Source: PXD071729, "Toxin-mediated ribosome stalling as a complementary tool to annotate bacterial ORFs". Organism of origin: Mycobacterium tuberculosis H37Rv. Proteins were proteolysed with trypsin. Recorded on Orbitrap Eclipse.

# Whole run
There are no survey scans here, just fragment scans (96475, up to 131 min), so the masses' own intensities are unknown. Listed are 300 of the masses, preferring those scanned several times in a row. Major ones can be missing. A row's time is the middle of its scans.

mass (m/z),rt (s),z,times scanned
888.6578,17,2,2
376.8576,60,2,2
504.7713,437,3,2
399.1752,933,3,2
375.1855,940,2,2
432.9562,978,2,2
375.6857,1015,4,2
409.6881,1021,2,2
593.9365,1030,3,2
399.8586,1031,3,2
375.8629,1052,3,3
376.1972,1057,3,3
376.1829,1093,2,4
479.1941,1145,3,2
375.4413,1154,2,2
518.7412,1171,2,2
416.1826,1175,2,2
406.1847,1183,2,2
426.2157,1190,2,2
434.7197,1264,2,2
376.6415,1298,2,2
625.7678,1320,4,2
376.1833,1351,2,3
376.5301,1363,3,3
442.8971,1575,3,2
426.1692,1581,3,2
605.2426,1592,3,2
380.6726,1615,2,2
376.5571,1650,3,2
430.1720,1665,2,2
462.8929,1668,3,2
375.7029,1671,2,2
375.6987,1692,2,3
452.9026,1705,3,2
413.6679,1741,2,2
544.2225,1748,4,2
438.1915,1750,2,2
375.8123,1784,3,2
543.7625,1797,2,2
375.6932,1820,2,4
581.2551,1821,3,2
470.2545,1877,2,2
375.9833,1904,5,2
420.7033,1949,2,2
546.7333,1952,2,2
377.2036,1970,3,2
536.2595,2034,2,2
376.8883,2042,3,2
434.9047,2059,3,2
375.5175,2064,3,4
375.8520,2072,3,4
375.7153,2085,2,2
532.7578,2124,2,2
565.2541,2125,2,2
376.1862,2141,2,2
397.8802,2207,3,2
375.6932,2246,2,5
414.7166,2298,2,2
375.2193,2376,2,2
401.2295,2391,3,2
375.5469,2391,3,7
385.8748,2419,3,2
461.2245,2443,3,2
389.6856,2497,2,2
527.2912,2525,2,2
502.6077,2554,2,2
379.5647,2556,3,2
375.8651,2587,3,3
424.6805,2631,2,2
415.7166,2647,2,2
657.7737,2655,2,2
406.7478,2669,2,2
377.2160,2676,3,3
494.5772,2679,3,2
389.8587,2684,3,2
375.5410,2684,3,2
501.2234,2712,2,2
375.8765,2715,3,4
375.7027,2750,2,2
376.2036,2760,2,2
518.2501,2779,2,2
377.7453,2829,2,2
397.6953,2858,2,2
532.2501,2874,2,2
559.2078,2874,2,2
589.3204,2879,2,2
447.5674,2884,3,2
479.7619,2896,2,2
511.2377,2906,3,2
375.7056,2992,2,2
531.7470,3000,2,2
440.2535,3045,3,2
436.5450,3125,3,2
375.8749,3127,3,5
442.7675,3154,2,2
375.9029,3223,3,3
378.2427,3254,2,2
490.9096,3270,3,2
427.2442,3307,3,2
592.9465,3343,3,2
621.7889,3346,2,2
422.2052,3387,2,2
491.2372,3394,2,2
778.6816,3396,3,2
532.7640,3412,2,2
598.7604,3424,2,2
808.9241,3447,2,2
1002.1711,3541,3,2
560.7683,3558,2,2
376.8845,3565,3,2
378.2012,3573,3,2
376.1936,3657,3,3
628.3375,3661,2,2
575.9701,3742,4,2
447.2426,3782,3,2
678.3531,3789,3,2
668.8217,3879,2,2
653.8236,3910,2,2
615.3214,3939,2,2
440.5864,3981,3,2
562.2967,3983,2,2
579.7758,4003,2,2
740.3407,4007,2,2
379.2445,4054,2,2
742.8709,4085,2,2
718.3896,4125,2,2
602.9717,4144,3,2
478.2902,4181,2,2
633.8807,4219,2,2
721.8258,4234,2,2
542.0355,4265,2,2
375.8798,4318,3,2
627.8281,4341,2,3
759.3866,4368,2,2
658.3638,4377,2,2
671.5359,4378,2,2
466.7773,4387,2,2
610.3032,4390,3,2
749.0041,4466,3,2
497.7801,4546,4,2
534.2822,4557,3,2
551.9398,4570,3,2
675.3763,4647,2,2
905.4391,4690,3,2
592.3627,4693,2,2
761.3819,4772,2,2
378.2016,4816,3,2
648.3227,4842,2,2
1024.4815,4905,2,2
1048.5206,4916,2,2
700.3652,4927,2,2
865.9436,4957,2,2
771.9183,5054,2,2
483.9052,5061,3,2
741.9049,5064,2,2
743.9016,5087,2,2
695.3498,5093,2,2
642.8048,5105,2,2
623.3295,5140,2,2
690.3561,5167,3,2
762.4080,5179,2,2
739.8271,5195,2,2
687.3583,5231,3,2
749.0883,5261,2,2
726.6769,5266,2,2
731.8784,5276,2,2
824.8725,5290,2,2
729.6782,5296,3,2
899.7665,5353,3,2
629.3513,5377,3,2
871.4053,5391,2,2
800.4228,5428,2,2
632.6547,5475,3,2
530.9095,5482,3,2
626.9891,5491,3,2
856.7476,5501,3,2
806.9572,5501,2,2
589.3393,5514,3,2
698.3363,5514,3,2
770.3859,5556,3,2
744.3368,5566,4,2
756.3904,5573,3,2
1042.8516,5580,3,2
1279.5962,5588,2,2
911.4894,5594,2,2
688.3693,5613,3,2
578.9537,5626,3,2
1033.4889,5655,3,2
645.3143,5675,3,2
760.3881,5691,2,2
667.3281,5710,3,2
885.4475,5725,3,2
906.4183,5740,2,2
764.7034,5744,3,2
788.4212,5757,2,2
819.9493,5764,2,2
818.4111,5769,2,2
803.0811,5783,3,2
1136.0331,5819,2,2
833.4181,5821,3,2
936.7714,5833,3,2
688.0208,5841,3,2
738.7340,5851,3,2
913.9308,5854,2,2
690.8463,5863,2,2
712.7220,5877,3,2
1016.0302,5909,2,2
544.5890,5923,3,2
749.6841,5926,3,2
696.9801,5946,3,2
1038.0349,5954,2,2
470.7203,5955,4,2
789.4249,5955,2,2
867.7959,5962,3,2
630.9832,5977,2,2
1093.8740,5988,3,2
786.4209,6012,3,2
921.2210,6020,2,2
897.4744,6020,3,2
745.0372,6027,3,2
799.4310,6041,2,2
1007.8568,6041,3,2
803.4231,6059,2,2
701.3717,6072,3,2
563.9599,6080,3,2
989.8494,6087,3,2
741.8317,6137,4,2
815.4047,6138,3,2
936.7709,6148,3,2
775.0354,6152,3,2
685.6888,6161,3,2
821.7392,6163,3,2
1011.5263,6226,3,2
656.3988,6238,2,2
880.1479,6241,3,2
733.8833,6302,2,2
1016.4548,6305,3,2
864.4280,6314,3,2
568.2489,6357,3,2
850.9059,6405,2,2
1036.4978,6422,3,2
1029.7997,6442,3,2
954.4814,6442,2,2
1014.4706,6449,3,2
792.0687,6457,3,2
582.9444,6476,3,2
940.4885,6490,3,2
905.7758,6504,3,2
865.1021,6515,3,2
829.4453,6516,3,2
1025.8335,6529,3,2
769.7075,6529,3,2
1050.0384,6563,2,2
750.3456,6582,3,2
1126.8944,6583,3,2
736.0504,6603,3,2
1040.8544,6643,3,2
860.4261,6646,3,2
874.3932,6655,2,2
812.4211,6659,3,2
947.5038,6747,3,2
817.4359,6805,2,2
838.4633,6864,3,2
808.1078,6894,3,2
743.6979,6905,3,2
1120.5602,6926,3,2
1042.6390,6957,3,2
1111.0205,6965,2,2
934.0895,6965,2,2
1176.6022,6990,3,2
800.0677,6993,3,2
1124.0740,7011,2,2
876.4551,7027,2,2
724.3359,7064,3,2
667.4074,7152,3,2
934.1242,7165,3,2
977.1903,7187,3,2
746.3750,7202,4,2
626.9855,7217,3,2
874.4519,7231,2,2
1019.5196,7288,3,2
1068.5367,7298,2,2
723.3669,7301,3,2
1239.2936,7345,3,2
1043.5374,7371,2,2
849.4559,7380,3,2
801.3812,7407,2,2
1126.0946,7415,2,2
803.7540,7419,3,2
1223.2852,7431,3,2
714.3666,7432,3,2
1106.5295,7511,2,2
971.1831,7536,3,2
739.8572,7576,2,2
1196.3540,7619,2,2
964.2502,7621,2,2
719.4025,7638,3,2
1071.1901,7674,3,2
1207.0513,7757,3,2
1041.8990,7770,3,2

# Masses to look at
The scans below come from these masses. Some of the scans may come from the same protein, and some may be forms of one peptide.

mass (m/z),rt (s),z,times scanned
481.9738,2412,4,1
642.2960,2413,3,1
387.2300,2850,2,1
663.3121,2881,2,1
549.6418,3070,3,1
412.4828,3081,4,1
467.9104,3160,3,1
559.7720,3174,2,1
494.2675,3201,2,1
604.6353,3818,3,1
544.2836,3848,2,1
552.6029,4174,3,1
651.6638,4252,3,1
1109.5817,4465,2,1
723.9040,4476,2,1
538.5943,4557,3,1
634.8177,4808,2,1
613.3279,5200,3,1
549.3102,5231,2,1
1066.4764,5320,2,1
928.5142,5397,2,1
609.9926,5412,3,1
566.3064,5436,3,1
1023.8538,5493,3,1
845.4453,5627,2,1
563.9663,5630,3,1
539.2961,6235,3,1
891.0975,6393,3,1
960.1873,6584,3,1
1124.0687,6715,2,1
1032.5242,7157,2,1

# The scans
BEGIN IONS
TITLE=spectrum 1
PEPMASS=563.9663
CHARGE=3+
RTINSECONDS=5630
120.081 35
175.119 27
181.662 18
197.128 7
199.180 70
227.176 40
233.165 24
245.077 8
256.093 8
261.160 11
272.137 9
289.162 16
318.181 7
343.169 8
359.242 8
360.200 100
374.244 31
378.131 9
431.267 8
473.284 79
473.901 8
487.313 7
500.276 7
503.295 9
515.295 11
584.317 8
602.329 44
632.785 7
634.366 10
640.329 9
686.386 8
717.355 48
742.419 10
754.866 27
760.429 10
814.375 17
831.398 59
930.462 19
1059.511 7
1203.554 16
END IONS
Likeliest peptide: IIFLGSEVNDEIANR
Estimated confidence: 99%
Other candidates: none
Identified fragments: y1 (175.119), y2 (289.162), y3 (360.200), y4 (473.284), y5 (602.329), y6 (717.355), y7 (831.398), y8 (930.462), y9 (1059.511), y11 (1203.554), b2 (227.176), b3 (374.244), b7 (760.429), y2-NH3 (272.137), y3-NH3 (343.169), y5-H2O (584.317), y7-NH3 (814.375), b7-H2O (742.419), a2 (199.180), internal IF-CO (233.165), internal DE (245.077), internal IF (261.160), internal FLG (318.181), internal IFLG (431.267), immonium F (120.081)

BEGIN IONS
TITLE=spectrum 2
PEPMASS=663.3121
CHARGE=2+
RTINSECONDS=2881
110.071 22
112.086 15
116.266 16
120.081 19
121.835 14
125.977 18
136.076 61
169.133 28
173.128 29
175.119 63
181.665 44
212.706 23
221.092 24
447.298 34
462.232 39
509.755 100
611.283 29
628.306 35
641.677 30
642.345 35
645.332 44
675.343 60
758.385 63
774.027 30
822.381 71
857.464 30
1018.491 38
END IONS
Likeliest peptide: YGSPVM(+15.99)NVTADR
Estimated confidence: 99%
Other candidates: none
Identified fragments: y1 (175.119), y4 (462.232), y6 (675.343), y7 (822.381), y9 (1018.491), y9^2 (509.755), b2 (221.092), y7-CH4SO (758.385), immonium R-NH3 (112.086), immonium Y (136.076)

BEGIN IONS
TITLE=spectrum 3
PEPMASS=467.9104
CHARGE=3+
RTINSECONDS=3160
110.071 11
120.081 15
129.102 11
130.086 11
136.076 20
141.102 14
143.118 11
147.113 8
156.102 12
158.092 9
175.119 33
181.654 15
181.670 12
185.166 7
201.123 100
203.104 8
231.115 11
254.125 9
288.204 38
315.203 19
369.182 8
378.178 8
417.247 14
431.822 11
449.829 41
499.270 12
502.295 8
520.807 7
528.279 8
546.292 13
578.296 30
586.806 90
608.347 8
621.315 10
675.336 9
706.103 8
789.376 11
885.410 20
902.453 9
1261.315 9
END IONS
Likeliest peptide: DINRLNEEELR isolated at M+1
Estimated confidence: 99%
Other candidates: none
Identified fragments: y1 (175.119), y2 (288.204), y3 (417.247), y4 (546.292), y5 (675.336), y6 (789.376), y7 (902.453), y9^2 (586.806), b4 (499.270), y1-NH3 (158.092), y4-H2O (528.279), y9-NH3^2 (578.296), a2 (201.123)

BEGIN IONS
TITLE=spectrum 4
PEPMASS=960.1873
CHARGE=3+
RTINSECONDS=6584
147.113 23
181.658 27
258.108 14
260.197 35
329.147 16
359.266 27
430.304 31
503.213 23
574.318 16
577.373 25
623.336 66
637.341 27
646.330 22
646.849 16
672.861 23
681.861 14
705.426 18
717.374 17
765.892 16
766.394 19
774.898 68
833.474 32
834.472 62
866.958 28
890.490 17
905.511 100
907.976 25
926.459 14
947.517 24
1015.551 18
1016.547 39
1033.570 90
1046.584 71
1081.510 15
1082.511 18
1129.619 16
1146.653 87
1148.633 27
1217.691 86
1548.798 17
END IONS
Likeliest peptide: ILMHQPLGGVTGSAADIAIQAEQFAVIK
Estimated confidence: 99%
Other candidates: none
Identified fragments: y1 (147.113), y2 (260.197), y3 (359.266), y4 (430.304), y5 (577.373), y6 (705.426), y7 (834.472), y8 (905.511), y9 (1033.570), y10 (1146.653), y11 (1217.691), b5 (623.336), b7 (833.474), b8 (890.490), b9 (947.517), b10 (1046.584), b11^2 (574.318), b14^2 (681.861), b16 (1548.798), b16^2 (774.898), b18^2 (866.958), y9-H2O (1015.551), y9-NH3 (1016.547), b11-H2O (1129.619), b13-H2O^2 (637.341), b14-H2O^2 (672.861), b16-H2O^2 (765.892), b16-NH3^2 (766.394), internal EQ (258.108), internal QAE (329.147)

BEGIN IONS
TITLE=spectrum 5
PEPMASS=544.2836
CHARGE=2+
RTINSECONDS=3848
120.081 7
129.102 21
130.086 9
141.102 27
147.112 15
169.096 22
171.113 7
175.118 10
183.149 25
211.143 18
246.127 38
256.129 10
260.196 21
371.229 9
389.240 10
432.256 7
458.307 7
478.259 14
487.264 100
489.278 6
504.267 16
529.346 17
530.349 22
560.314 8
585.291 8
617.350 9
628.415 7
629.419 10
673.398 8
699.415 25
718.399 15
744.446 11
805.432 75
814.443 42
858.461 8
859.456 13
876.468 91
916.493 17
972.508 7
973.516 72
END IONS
Likeliest peptide: C(+57.02)IDGPLASVR
Estimated confidence: 90%
Other candidates: none
Identified fragments: y1 (175.118), y4 (432.256), y7 (699.415), y8 (814.443), a2 (246.127)
Another precursor seems to contribute: LGGDDVALAVR/2 at m/z 543.30, with b2 (171.113), y4 (458.307), y5 (529.346), y6 (628.415), y10 (972.508)

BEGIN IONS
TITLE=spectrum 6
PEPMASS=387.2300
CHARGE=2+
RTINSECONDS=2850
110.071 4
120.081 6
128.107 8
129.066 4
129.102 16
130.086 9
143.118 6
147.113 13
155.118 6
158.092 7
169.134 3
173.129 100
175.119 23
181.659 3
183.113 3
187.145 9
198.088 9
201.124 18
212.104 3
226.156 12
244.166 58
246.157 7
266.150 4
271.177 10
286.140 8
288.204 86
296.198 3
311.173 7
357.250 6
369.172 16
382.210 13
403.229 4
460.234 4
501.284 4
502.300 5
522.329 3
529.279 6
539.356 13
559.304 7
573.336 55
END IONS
Likeliest peptide: TVAVDLR
Estimated confidence: 90%
Other candidates: SLIGDIR - 5%
More than one peptide fits the precursor and some of the fragments.
Identified fragments (first sequence): y1 (175.119), y2 (288.204), y3 (403.229), y4 (502.300), y5 (573.336), b2 (201.124), y1-NH3 (158.092), y2-NH3 (271.177), b2-H2O (183.113), a2 (173.129), a3 (244.166), internal AVD (286.140)

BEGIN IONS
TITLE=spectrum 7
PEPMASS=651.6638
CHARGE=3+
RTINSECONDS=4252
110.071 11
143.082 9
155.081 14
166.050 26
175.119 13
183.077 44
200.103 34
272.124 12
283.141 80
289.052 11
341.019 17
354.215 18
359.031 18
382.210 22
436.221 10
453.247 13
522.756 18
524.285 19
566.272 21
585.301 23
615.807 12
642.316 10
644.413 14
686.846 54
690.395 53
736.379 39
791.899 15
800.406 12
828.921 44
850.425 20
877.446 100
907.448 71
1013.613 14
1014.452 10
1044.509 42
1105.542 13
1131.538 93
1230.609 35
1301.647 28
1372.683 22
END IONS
Likeliest peptide: AQPGQVAAVSHGC(+57.02)PSALFR
Estimated confidence: 99%
Other candidates: none
Identified fragments: y1 (175.119), y6 (690.395), y7 (850.425), y8 (907.448), y9 (1044.509), y9^2 (522.756), y10 (1131.538), y10^2 (566.272), y11 (1230.609), y11^2 (615.807), y12 (1301.647), y13 (1372.683), y13^2 (686.846), y14^2 (736.379), y15^2 (800.406), y16^2 (828.921), y17^2 (877.446), y17^3 (585.301), b2 (200.103), y12-H2O^2 (642.316), y15-NH3^2 (791.899), b2-NH3 (183.077), internal AA (143.082), internal PG (155.081), internal QPG (283.141), internal PGQV (382.210), internal PGQVA (453.247), internal PGQVAA (524.285), immonium H (110.071)

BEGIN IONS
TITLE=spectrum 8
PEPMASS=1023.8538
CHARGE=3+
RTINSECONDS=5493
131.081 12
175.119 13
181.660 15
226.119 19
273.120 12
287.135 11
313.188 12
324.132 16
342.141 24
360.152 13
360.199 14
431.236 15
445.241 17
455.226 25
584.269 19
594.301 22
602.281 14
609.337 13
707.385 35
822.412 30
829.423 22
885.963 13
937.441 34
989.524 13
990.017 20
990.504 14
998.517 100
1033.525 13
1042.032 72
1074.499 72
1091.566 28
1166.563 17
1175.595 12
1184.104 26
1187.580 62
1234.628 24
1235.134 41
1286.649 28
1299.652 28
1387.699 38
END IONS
Likeliest peptide: SAGGSIETGQVSPQLGNVTVLHDDLYAGQR
Estimated confidence: 90%
Other candidates: none
Identified fragments: y1 (175.119), y3 (360.199), y4 (431.236), y5 (594.301), y6 (707.385), y7 (822.412), y8 (937.441), y10 (1187.580), y11 (1286.649), y12 (1387.699), y15^2 (829.423), y16^2 (885.963), y18^2 (998.517), y19^2 (1042.032), y20^2 (1091.566), y22^2 (1184.104), y23^2 (1234.628), b4 (273.120), b5 (360.152), b7 (602.281), b12 (1074.499), y19-NH3^2 (1033.525), y22-NH3^2 (1175.595), b5-H2O (342.141), b6-H2O (455.226), b7-H2O (584.269), a2 (131.081), internal PQ (226.119), internal TGQ (287.135), internal PQLGNV (609.337), y23^2+i (1235.134)

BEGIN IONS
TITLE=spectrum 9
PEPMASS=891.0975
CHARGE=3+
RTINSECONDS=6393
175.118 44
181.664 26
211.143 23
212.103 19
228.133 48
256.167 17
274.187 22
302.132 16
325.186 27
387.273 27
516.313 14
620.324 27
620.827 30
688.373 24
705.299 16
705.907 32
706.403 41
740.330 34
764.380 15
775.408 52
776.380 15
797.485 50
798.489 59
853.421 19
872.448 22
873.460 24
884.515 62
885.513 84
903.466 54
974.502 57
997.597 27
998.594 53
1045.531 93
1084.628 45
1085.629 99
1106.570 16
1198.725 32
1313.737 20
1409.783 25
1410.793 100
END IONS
Likeliest peptide: TAEFGLATVGYDDEGVAAQSWDLVR isolated at M+1
Estimated confidence: 90%
Other candidates: none
Identified fragments: y1 (175.118), y2 (274.187), y3 (387.273), y5 (688.373), y6 (775.408), y7 (903.466), y8 (974.502), y9 (1045.531), b3 (302.132), b9-H2O (872.448), internal GVA (228.133)

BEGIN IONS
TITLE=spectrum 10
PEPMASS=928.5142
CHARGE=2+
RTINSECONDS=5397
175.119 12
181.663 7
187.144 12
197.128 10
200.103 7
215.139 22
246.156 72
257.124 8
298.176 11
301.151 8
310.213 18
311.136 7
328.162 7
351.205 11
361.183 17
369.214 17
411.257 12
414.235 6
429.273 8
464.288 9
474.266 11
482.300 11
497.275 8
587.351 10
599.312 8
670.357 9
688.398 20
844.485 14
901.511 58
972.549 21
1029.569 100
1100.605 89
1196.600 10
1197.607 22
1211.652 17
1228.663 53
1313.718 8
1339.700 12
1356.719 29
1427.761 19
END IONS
Likeliest peptide: LTLTAQQAGAGGVTLLDAR
Estimated confidence: 99%
Other candidates: none
Identified fragments: y1 (175.119), y2 (246.156), y3 (361.183), y4 (474.266), y5 (587.351), y6 (688.398), y8 (844.485), y9 (901.511), y10 (972.549), y11 (1029.569), y12 (1100.605), y13 (1228.663), y14 (1356.719), y15 (1427.761), b2 (215.139), b4 (429.273), y14-NH3 (1339.700), y14-NH3^2 (670.357), b2-H2O (197.128), b3-H2O (310.213), b4-H2O (411.257), b5-H2O (482.300), a2 (187.144), internal AQ (200.103), internal QQ (257.124), internal TAQ (301.151), internal AQQ (328.162), internal LTAQ (414.235)

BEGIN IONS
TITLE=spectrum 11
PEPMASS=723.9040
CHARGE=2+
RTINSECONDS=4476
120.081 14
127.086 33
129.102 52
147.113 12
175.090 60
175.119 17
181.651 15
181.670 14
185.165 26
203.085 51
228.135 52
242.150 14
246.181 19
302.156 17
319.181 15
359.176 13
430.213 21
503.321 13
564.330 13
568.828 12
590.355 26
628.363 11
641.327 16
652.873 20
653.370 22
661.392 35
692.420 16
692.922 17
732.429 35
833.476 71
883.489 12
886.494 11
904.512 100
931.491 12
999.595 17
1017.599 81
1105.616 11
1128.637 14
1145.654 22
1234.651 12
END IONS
Likeliest peptide: AMVQLATAASGTVVK
Estimated confidence: 99%
Other candidates: none
Identified fragments: y1 (147.113), y2 (246.181), y5 (503.321), y6 (590.355), y7 (661.392), y8 (732.429), y9 (833.476), y10 (904.512), y11 (1017.599), y12 (1145.654), b2 (203.085), b3 (302.156), b4 (430.213), y1-H2O (129.102), y10-H2O (886.494), y11-H2O (999.595), y12-NH3 (1128.637), y12-H2O^2 (564.330), a2 (175.090), internal VQ (228.135), internal QL (242.150), internal MVQ (359.176)

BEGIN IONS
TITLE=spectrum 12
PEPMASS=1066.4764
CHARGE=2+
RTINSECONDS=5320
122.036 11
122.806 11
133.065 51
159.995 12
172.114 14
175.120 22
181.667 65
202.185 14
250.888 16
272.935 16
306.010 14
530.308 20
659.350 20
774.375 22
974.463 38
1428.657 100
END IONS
Likeliest peptide: MASGELDPDELAEDEANGLR
Estimated confidence: 90%
Other candidates: none
Identified fragments: y1 (175.120), y5 (530.308), y6 (659.350), y7 (774.375), y9 (974.463), y13 (1428.657)

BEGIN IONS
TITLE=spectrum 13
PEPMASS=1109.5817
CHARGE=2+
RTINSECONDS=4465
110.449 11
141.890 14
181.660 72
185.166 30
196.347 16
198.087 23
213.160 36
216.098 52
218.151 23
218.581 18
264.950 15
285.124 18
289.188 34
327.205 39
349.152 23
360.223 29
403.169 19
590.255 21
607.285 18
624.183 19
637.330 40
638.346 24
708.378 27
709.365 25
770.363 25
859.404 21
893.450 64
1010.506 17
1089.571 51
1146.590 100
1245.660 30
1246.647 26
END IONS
Likeliest peptide: not identified
Some peaks fit a peptide that may have been co-isolated: LVNTSSEAGLVGPVGQANYAAAK/2 at m/z 1109.08, with b2 (213.160), y2 (218.151), y3 (289.188), b3 (327.205), y4 (360.223), y6 (637.330), y9 (893.450), y11 (1089.571), y12 (1146.590), y13 (1245.660)

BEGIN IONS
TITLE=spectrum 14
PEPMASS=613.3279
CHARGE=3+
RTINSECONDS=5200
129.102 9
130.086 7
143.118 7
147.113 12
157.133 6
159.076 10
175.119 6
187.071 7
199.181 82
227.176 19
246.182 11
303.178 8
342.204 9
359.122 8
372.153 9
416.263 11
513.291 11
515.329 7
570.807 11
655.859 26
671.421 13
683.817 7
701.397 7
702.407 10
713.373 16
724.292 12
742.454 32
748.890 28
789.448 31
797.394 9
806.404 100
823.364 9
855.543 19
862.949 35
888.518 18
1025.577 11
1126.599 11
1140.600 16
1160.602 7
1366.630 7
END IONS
Likeliest peptide: LLDADGIDHVSASLNAVK
Estimated confidence: 99%
Other candidates: none
Identified fragments: y1 (147.113), y2 (246.182), y8 (789.448), y9 (888.518), y10 (1025.577), y10^2 (513.291), y11 (1140.600), y11^2 (570.807), y13^2 (655.859), y14^2 (713.373), y15^2 (748.890), y16^2 (806.404), y17^2 (862.949), b2 (227.176), b3 (342.204), y1-H2O (129.102), y1-NH3 (130.086), y16-H2O^2 (797.394), a2 (199.181), internal SA (159.076), internal DA (187.071), internal DADG (359.122)

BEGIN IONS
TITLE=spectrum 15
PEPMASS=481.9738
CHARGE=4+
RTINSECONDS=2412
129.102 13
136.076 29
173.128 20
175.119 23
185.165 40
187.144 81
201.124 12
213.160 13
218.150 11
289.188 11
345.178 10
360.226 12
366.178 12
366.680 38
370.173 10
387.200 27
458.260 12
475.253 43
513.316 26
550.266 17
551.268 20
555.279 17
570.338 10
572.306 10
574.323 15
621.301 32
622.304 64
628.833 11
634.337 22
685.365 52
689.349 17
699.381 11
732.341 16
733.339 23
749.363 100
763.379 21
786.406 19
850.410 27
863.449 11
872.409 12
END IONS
Likeliest peptide: SNGC(+57.02)SYADSPHHVPIQR
Estimated confidence: 60%
Other candidates: none
Identified fragments: y1 (175.119), y4 (513.316), y11^2 (628.833), immonium Y (136.076)
Another precursor seems to contribute: KTDLNANDVDAAAK/3 at m/z 482.58, with y2 (218.150), y3 (289.188), b3 (345.178), y4 (360.226), b4 (458.260), y5 (475.253), b5 (572.306), y6 (574.323), y7 (689.349), b8 (872.409)

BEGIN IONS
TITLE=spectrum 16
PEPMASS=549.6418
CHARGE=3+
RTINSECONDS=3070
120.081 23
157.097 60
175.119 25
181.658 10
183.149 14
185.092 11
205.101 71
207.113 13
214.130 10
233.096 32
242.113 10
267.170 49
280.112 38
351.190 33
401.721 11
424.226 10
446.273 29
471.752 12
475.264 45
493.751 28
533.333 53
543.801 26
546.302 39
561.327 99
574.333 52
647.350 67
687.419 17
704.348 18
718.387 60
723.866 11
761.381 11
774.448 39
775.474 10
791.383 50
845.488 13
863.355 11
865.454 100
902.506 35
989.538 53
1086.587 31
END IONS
Likeliest peptide: GRHPLPSGASLQATVR
Estimated confidence: 99%
Other candidates: none
Identified fragments: y1 (175.119), y4 (446.273), y5 (574.333), y6 (687.419), y7 (774.448), y8 (845.488), y9 (902.506), y10 (989.538), y11 (1086.587), y11^2 (543.801), b2 (214.130), b3 (351.190), b5 (561.327), b8^2 (401.721), b10-H2O^2 (471.752), a5 (533.333), internal PSG (242.113)
Another precursor seems to contribute: TMFATAGAATR/2 at m/z 549.27, with b2 (233.096), y5 (475.264), y6 (546.302), y7 (647.350), y8 (718.387), y9 (865.454)

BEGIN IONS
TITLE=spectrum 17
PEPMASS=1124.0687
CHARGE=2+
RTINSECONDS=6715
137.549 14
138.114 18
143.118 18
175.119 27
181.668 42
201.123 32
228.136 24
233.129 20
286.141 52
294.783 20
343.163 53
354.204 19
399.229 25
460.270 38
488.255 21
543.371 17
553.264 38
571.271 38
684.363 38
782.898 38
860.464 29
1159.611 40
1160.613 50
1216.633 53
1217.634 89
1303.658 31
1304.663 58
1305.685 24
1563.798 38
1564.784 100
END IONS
Likeliest peptide: DIGLGDLPYSGPTTALTDVWR
Estimated confidence: 99%
Other candidates: none
Identified fragments: y1 (175.119), y3 (460.270), y7 (860.464), y10 (1159.611), y11 (1216.633), y12 (1303.658), y14 (1563.798), b3 (286.141), b4 (399.229), b6 (571.271), b7 (684.363), b6-H2O (553.264), a2 (201.123), internal GLG (228.136), internal GLGD (343.163), y10+i (1160.613)

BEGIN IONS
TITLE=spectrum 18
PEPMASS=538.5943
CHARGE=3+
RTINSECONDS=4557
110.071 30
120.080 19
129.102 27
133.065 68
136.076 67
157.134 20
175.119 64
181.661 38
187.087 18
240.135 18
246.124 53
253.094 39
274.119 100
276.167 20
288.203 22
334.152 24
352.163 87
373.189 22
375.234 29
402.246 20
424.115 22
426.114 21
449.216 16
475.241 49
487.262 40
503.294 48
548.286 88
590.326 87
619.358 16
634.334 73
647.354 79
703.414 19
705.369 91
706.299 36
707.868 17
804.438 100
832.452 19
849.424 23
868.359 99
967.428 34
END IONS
Likeliest peptide: HDVPVVVYDDWNR
Estimated confidence: 99%
Other candidates: none
Identified fragments: y1 (175.119), y3 (475.241), y6 (868.359), y7 (967.428), b2 (253.094), b3 (352.163), b4 (449.216), b5 (548.286), b6 (647.354), b3-H2O (334.152), a6 (619.358), immonium H (110.071), immonium Y (136.076)

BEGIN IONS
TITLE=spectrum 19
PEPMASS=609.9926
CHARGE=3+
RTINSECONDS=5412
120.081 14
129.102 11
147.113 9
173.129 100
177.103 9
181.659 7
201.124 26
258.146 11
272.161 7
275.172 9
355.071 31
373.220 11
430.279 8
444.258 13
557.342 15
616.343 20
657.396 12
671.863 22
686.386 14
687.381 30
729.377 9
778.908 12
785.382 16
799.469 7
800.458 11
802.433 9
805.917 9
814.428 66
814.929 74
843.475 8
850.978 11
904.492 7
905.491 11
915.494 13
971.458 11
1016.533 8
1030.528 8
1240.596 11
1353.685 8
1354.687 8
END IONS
Likeliest peptide: TVAVDLRDDWPTALQK
Estimated confidence: 99%
Other candidates: none
Identified fragments: y1 (147.113), y2 (275.172), y6 (657.396), y7 (843.475), y11^2 (671.863), y12^2 (729.377), y13^2 (778.908), y14^2 (814.428), b2 (201.124), b3 (272.161), y1-H2O (129.102), y2-NH3 (258.146), y14-NH3^2 (805.917), a2 (173.129), y14^2+i (814.929)
Another precursor seems to contribute: GFTDLAADIAAR/2 at m/z 610.82, with y4 (430.279), y6 (616.343), y7 (687.381), y9 (915.494)

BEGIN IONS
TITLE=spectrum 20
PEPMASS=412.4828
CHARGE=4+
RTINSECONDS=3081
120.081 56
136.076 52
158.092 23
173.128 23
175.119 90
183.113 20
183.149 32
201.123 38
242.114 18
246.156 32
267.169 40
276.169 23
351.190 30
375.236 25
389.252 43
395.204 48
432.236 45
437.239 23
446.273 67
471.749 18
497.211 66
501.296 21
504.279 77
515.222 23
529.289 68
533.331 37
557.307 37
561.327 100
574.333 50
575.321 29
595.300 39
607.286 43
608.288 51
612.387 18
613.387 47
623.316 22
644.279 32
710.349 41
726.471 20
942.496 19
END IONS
Same neutral mass as scan 16, at another charge and at about the same time. Shared peaks include that scan's b3, b5, y1, y4 and y5.
Likeliest peptide: GRHPLPSGASLQATVR
Estimated confidence: 90%
Other candidates: none
Identified fragments: y1 (175.119), y3 (375.236), y4 (446.273), y5 (574.333), b3 (351.190), b5 (561.327), b9^2 (437.239), y1-NH3 (158.092), y5-NH3 (557.307), b10-H2O (942.496), b10-H2O^2 (471.749), a5 (533.331), internal PSG (242.114)

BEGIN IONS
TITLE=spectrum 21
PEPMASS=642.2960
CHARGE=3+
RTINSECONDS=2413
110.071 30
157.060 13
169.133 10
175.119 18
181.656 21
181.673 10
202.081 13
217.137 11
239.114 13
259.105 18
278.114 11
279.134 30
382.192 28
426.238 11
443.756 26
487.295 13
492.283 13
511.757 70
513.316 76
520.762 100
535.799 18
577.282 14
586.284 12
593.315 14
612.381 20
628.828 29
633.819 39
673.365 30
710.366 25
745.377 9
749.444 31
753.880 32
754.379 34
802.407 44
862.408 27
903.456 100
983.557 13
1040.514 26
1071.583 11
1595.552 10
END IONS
Likeliest peptide: SNGC(+57.02)SYADSPHHVPIQR
Estimated confidence: 99%
Other candidates: none
Identified fragments: y1 (175.119), y4 (513.316), y5 (612.381), y6 (749.444), y7^2 (443.756), y8 (983.557), y8^2 (492.283), y9^2 (535.799), y10^2 (593.315), y11^2 (628.828), y12^2 (710.366), y13^2 (753.880), y15^2 (862.408), b2 (202.081), b3 (259.105), immonium H (110.071), y13^2+i (754.379)
Another precursor seems to contribute: LMHTEGEIAGAR/2 at m/z 642.82, with b3 (382.192), y7 (673.365), y8 (802.407), y9 (903.456), y10 (1040.514)

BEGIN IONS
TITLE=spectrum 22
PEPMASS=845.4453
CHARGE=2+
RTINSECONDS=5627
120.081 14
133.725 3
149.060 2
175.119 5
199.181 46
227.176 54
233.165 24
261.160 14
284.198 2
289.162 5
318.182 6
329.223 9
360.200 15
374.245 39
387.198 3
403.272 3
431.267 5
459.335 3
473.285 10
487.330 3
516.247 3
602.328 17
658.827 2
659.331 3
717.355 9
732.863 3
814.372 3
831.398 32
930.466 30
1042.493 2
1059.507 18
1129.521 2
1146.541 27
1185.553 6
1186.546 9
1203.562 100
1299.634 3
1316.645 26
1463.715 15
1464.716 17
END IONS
Same neutral mass as scan 1, in a different charge state and at about the same time. Recurring here: scan 1's y3, y4, y5, y6, y7, y8, y9 and y11.
Likeliest peptide: IIFLGSEVNDEIANR
Estimated confidence: 99%
Other candidates: none
Identified fragments: y1 (175.119), y2 (289.162), y3 (360.200), y4 (473.285), y5 (602.328), y6 (717.355), y7 (831.398), y8 (930.466), y9 (1059.507), y10 (1146.541), y11 (1203.562), y12 (1316.645), y12^2 (658.827), y13 (1463.715), b2 (227.176), b3 (374.245), b4 (487.330), y7-NH3 (814.372), y10-NH3 (1129.521), y11-H2O (1185.553), y11-NH3 (1186.546), a2 (199.181), a4 (459.335), internal IF-CO (233.165), internal IF (261.160), internal FLG (318.182), internal IFLG (431.267), immonium F (120.081), y12^2+i (659.331), y13+i (1464.716)

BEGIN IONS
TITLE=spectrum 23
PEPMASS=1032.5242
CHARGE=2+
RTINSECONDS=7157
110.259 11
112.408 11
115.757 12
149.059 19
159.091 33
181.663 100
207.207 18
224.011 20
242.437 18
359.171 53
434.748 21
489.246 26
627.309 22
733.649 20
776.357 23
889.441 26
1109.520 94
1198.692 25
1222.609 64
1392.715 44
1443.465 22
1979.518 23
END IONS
Likeliest peptide: TAWIAEGLLGYLSAEAQDR
Estimated confidence: 90%
Other candidates: none
Identified fragments: y4 (489.246), y7 (776.357), y8 (889.441), y10 (1109.520), y11 (1222.609), y13 (1392.715), b3 (359.171), immonium W (159.091)

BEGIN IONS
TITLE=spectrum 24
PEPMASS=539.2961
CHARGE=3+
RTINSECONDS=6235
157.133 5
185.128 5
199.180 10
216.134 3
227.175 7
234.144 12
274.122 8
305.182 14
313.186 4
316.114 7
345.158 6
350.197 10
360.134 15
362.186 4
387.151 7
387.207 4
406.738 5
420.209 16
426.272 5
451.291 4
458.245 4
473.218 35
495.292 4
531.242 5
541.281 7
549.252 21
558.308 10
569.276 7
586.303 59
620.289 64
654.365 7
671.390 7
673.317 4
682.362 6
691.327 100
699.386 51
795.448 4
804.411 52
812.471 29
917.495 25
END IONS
Likeliest peptide: LC(+57.02)AQILLLAAEDASK
Estimated confidence: 99%
Other candidates: none
Identified fragments: y2 (234.144), y3 (305.182), y4 (420.209), y5 (549.252), y6 (620.289), y7 (691.327), y8 (804.411), y9 (917.495), b2 (274.122), b3 (345.158), b4 (473.218), b5 (586.303), b6 (699.386), b7 (812.471), y2-H2O (216.134), y5-H2O (531.242), y7-H2O (673.317), b5-NH3 (569.276), b6-NH3 (682.362), b7-NH3 (795.448), a5 (558.308), a6 (671.390), internal LA-CO (157.133), internal LA (185.128), internal IL-CO (199.180), internal IL (227.175), internal AQI (313.186), internal AED (316.114), internal C(+57.02)AQ (360.134), internal AAED (387.151), internal AQIL (426.272)

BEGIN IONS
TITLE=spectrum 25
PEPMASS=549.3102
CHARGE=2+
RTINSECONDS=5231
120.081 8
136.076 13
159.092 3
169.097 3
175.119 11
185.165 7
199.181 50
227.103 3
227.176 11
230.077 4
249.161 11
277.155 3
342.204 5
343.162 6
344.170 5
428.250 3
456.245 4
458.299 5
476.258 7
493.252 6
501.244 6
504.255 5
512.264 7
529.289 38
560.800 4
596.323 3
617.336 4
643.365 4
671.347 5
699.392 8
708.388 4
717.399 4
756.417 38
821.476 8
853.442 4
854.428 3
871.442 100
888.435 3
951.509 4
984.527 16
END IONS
Likeliest peptide: ILDGGLPAWR
Estimated confidence: 99%
Other candidates: none
Identified fragments: y1 (175.119), y4 (529.289), y6 (699.392), y7 (756.417), y8 (871.442), y9 (984.527), b2 (227.176), b3 (342.204), b5 (456.245), y2-NH3 (344.170), y4-NH3 (512.264), a2 (199.181), a5 (428.250), internal PA (169.097), internal DGG (230.077), internal LDGG (343.162), immonium W (159.092)

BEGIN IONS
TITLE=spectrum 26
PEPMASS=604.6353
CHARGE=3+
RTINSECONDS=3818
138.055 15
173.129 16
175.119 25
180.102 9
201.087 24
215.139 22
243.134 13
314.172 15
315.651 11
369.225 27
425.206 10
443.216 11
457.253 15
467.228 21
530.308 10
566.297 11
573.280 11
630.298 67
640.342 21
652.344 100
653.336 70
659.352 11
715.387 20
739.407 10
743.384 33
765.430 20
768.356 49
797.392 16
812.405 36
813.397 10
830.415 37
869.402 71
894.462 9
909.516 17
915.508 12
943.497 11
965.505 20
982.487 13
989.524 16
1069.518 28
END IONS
Likeliest peptide: RSNSQGLSLTDSVYER
Estimated confidence: 99%
Other candidates: none
Identified fragments: y1 (175.119), y3 (467.228), y4 (566.297), y5 (653.336), y6 (768.356), y7 (869.402), y8 (982.487), y9 (1069.518), b5 (573.280), b6 (630.298), b6^2 (315.651), b7 (743.384), b8 (830.415), b9 (943.497), b8-H2O (812.405), b8-NH3 (813.397), a7 (715.387), a9 (915.508), internal LT (215.139)
Another precursor seems to contribute: ELAELPGEPPR/2 at m/z 604.32, with b2 (243.134), b3 (314.172), y3 (369.225), b4 (443.216), y6 (652.344), y7 (765.430), y9 (965.505)

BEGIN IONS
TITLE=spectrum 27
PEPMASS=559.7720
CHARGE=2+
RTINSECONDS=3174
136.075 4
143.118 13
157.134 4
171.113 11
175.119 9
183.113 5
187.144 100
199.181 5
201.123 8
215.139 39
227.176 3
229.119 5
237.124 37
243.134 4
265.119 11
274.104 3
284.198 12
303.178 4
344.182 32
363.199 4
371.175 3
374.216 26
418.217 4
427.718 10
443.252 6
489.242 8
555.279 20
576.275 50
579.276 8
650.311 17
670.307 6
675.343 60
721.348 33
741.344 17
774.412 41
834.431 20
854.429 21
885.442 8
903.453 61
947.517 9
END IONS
Likeliest peptide: TYLADHGWR
Estimated confidence: 99%
Other candidates: none
Identified fragments: y1 (175.119), y3 (418.217), y4 (555.279), y5 (670.307), y6 (741.344), y6^2 (371.175), y7 (854.429), y7^2 (427.718), b2 (265.119), a2 (237.124), immonium Y (136.075)
Another precursor seems to contribute: TLEVVSDAAGR/2 at m/z 559.30, with b2 (215.139), y3 (303.178), b3 (344.182), y4 (374.216), b4 (443.252), y5 (489.242), y6 (576.275), y7 (675.343), y8 (774.412), y9 (903.453)

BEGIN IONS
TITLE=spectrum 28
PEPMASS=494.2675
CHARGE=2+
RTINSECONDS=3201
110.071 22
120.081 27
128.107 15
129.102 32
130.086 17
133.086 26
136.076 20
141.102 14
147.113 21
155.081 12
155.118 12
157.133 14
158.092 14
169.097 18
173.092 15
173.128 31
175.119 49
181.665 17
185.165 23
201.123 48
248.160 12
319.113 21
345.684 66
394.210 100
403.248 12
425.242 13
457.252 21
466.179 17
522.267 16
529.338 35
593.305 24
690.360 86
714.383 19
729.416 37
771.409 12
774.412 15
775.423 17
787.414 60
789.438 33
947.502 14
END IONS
Likeliest peptide: VTPPAAFER
Estimated confidence: 99%
Other candidates: none
Identified fragments: y1 (175.119), y4 (522.267), y5 (593.305), y6 (690.360), y6^2 (345.684), y7 (787.414), y7^2 (394.210), b2 (201.123), y1-NH3 (158.092), a2 (173.128), internal PA-CO (141.102), internal PA (169.097), immonium F (120.081)

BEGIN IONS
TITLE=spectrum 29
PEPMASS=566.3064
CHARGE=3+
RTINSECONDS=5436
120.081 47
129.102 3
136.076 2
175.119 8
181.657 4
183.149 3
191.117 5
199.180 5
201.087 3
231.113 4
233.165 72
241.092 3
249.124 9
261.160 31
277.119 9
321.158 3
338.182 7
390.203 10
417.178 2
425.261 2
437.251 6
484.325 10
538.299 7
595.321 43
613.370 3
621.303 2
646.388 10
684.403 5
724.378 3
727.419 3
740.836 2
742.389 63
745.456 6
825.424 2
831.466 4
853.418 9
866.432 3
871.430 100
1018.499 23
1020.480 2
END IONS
Likeliest peptide: APGALVNDQFAEPLVR
Estimated confidence: 90%
Other candidates: none
Identified fragments: y1 (175.119), y4 (484.325), y5 (613.370), y6 (684.403), y7 (831.466), b9 (866.432), immonium F (120.081)
Another precursor seems to contribute: LFEFGTVYR/2 at m/z 566.30, with b2 (261.160), y2 (338.182), b3 (390.203), y3 (437.251), y4 (538.299), y5 (595.321), y6 (742.389), y7 (871.430), y8 (1018.499)

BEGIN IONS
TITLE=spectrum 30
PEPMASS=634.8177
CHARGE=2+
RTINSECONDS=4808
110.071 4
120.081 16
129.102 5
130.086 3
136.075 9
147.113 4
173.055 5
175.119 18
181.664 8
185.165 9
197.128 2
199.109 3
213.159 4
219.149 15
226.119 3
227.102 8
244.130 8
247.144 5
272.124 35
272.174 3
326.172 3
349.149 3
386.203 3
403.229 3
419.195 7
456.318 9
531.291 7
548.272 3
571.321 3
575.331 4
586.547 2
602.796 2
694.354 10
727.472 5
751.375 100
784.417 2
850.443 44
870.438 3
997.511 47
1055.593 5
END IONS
Likeliest peptide: DGVFVGYQLDR
Estimated confidence: 99%
Other candidates: none
Identified fragments: y1 (175.119), y3 (403.229), y4 (531.291), y5 (694.354), y6 (751.375), y7 (850.443), y8 (997.511), b2 (173.055), b3 (272.124), b4 (419.195), y3-NH3 (386.203), a3 (244.130), internal VF-CO (219.149), internal VF (247.144), internal GYQ (349.149), immonium F (120.081), immonium Y (136.075)

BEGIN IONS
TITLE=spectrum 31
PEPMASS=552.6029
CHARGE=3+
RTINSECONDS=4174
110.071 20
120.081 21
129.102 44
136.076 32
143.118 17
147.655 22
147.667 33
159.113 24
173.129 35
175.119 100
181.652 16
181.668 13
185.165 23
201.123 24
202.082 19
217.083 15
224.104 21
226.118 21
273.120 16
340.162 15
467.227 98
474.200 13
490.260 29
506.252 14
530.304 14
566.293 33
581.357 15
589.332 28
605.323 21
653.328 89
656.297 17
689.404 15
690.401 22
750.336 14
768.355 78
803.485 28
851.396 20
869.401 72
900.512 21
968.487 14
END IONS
Relative to scan 26, this peptide measures about 156.10 Da lighter. The peaks in common include that scan's y1, y3, y4, y5, y6 and y7. Shifted by that mass: that scan's b6 to 474.200 (b5 here).
Likeliest peptide: SNSQGLSLTDSVYER
Estimated confidence: 99%
Other candidates: none
Identified fragments: y1 (175.119), y3 (467.227), y4 (566.293), y5 (653.328), y6 (768.355), y7 (869.401), b2 (202.082), b5 (474.200), y6-H2O (750.336), y7-H2O (851.396), b7-H2O (656.297), internal LS-CO (173.129), internal LS (201.123), internal TD (217.083), internal SQG (273.120), immonium Y (136.076)

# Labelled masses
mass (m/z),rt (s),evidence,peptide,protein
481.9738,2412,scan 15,SNGC(+57.02)SYADSPHHVPIQR (uncertain),"Conserved protein (P71897), if the peptide is right"
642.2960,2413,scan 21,SNGC(+57.02)SYADSPHHVPIQR,Conserved protein (P71897)
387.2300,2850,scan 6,TVAVDLR,Rv0731c (or a close relative)
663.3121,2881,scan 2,YGSPVM(+15.99)NVTADR,Conserved protein (P71897)
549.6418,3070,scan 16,GRHPLPSGASLQATVR,sseB
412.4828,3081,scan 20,GRHPLPSGASLQATVR,sseB
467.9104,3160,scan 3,DINRLNEEELR isolated at M+1,Rv0731c
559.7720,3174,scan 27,TYLADHGWR,Rv0731c
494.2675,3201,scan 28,VTPPAAFER,Probable PhiRv2 prophage protein (P71949)
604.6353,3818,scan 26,RSNSQGLSLTDSVYER,clpP1
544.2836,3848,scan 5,C(+57.02)IDGPLASVR,Rv1287
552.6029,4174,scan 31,SNSQGLSLTDSVYER,clpP1
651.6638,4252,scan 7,AQPGQVAAVSHGC(+57.02)PSALFR,Conserved protein (P71897)
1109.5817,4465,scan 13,not assigned,-
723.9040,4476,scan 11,AMVQLATAASGTVVK,Rv1287
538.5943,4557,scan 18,HDVPVVVYDDWNR,sseB
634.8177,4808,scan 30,DGVFVGYQLDR,Conserved protein (P71897)
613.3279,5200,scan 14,LLDADGIDHVSASLNAVK,Conserved protein (P71897)
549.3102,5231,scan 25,ILDGGLPAWR,sseB
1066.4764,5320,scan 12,MASGELDPDELAEDEANGLR,Rv0731c
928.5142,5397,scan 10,LTLTAQQAGAGGVTLLDAR,sseB
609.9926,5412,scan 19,TVAVDLRDDWPTALQK,Rv0731c
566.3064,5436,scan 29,APGALVNDQFAEPLVR,Rv0731c
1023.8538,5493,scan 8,SAGGSIETGQVSPQLGNVTVLHDDLYAGQR,sseB
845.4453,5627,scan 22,IIFLGSEVNDEIANR,clpP1
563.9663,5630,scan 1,IIFLGSEVNDEIANR,clpP1
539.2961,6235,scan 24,LC(+57.02)AQILLLAAEDASK,clpP1
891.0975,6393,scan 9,TAEFGLATVGYDDEGVAAQSWDLVR isolated at M+1,Conserved protein (P71897)
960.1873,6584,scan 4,ILMHQPLGGVTGSAADIAIQAEQFAVIK,clpP1
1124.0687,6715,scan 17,DIGLGDLPYSGPTTALTDVWR,Rv1287
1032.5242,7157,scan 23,TAWIAEGLLGYLSAEAQDR,Rv0731c

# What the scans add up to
- Scans 1, 4, 22, 24, 26 and 31: 5 peptides of ATP-dependent Clp protease proteolytic subunit 1 (clpP1, P9WPC5). These scans cover residues 8-23, 29-58 and 120-147 of its 200 residues.
- Scans 2, 7, 9, 14, 21 and 30: 6 peptides of Conserved protein (Rv2315c, P71897). These scans cover residues 150-167, 302-349, 360-376 and 474-492 of its 505 residues. Scan 15 may belong here too.
- Scans 3, 6, 12, 19, 23, 27 and 29: 7 peptides of Putative S-adenosyl-L-methionine-dependent methyltransferase Rv0731c (Rv0731c, P9WFI5). These scans cover residues 37-52, 62-81, 160-175, 184-202, 224-234 and 267-275 of its 318 residues. 1 of the peptides could also come from a close relative.
- Scans 5, 11 and 17: 3 peptides of Putative HTH-type transcriptional regulator Rv1287 (Rv1287, P9WME3). These scans cover residues 13-27 and 82-112 of its 161 residues.
- Scans 8, 10, 16, 18, 20 and 25: 5 peptides of Putative thiosulfate sulfurtransferase SseB (sseB, P9WHF5). These scans cover residues 68-83, 89-101 and 121-179 of its 284 residues.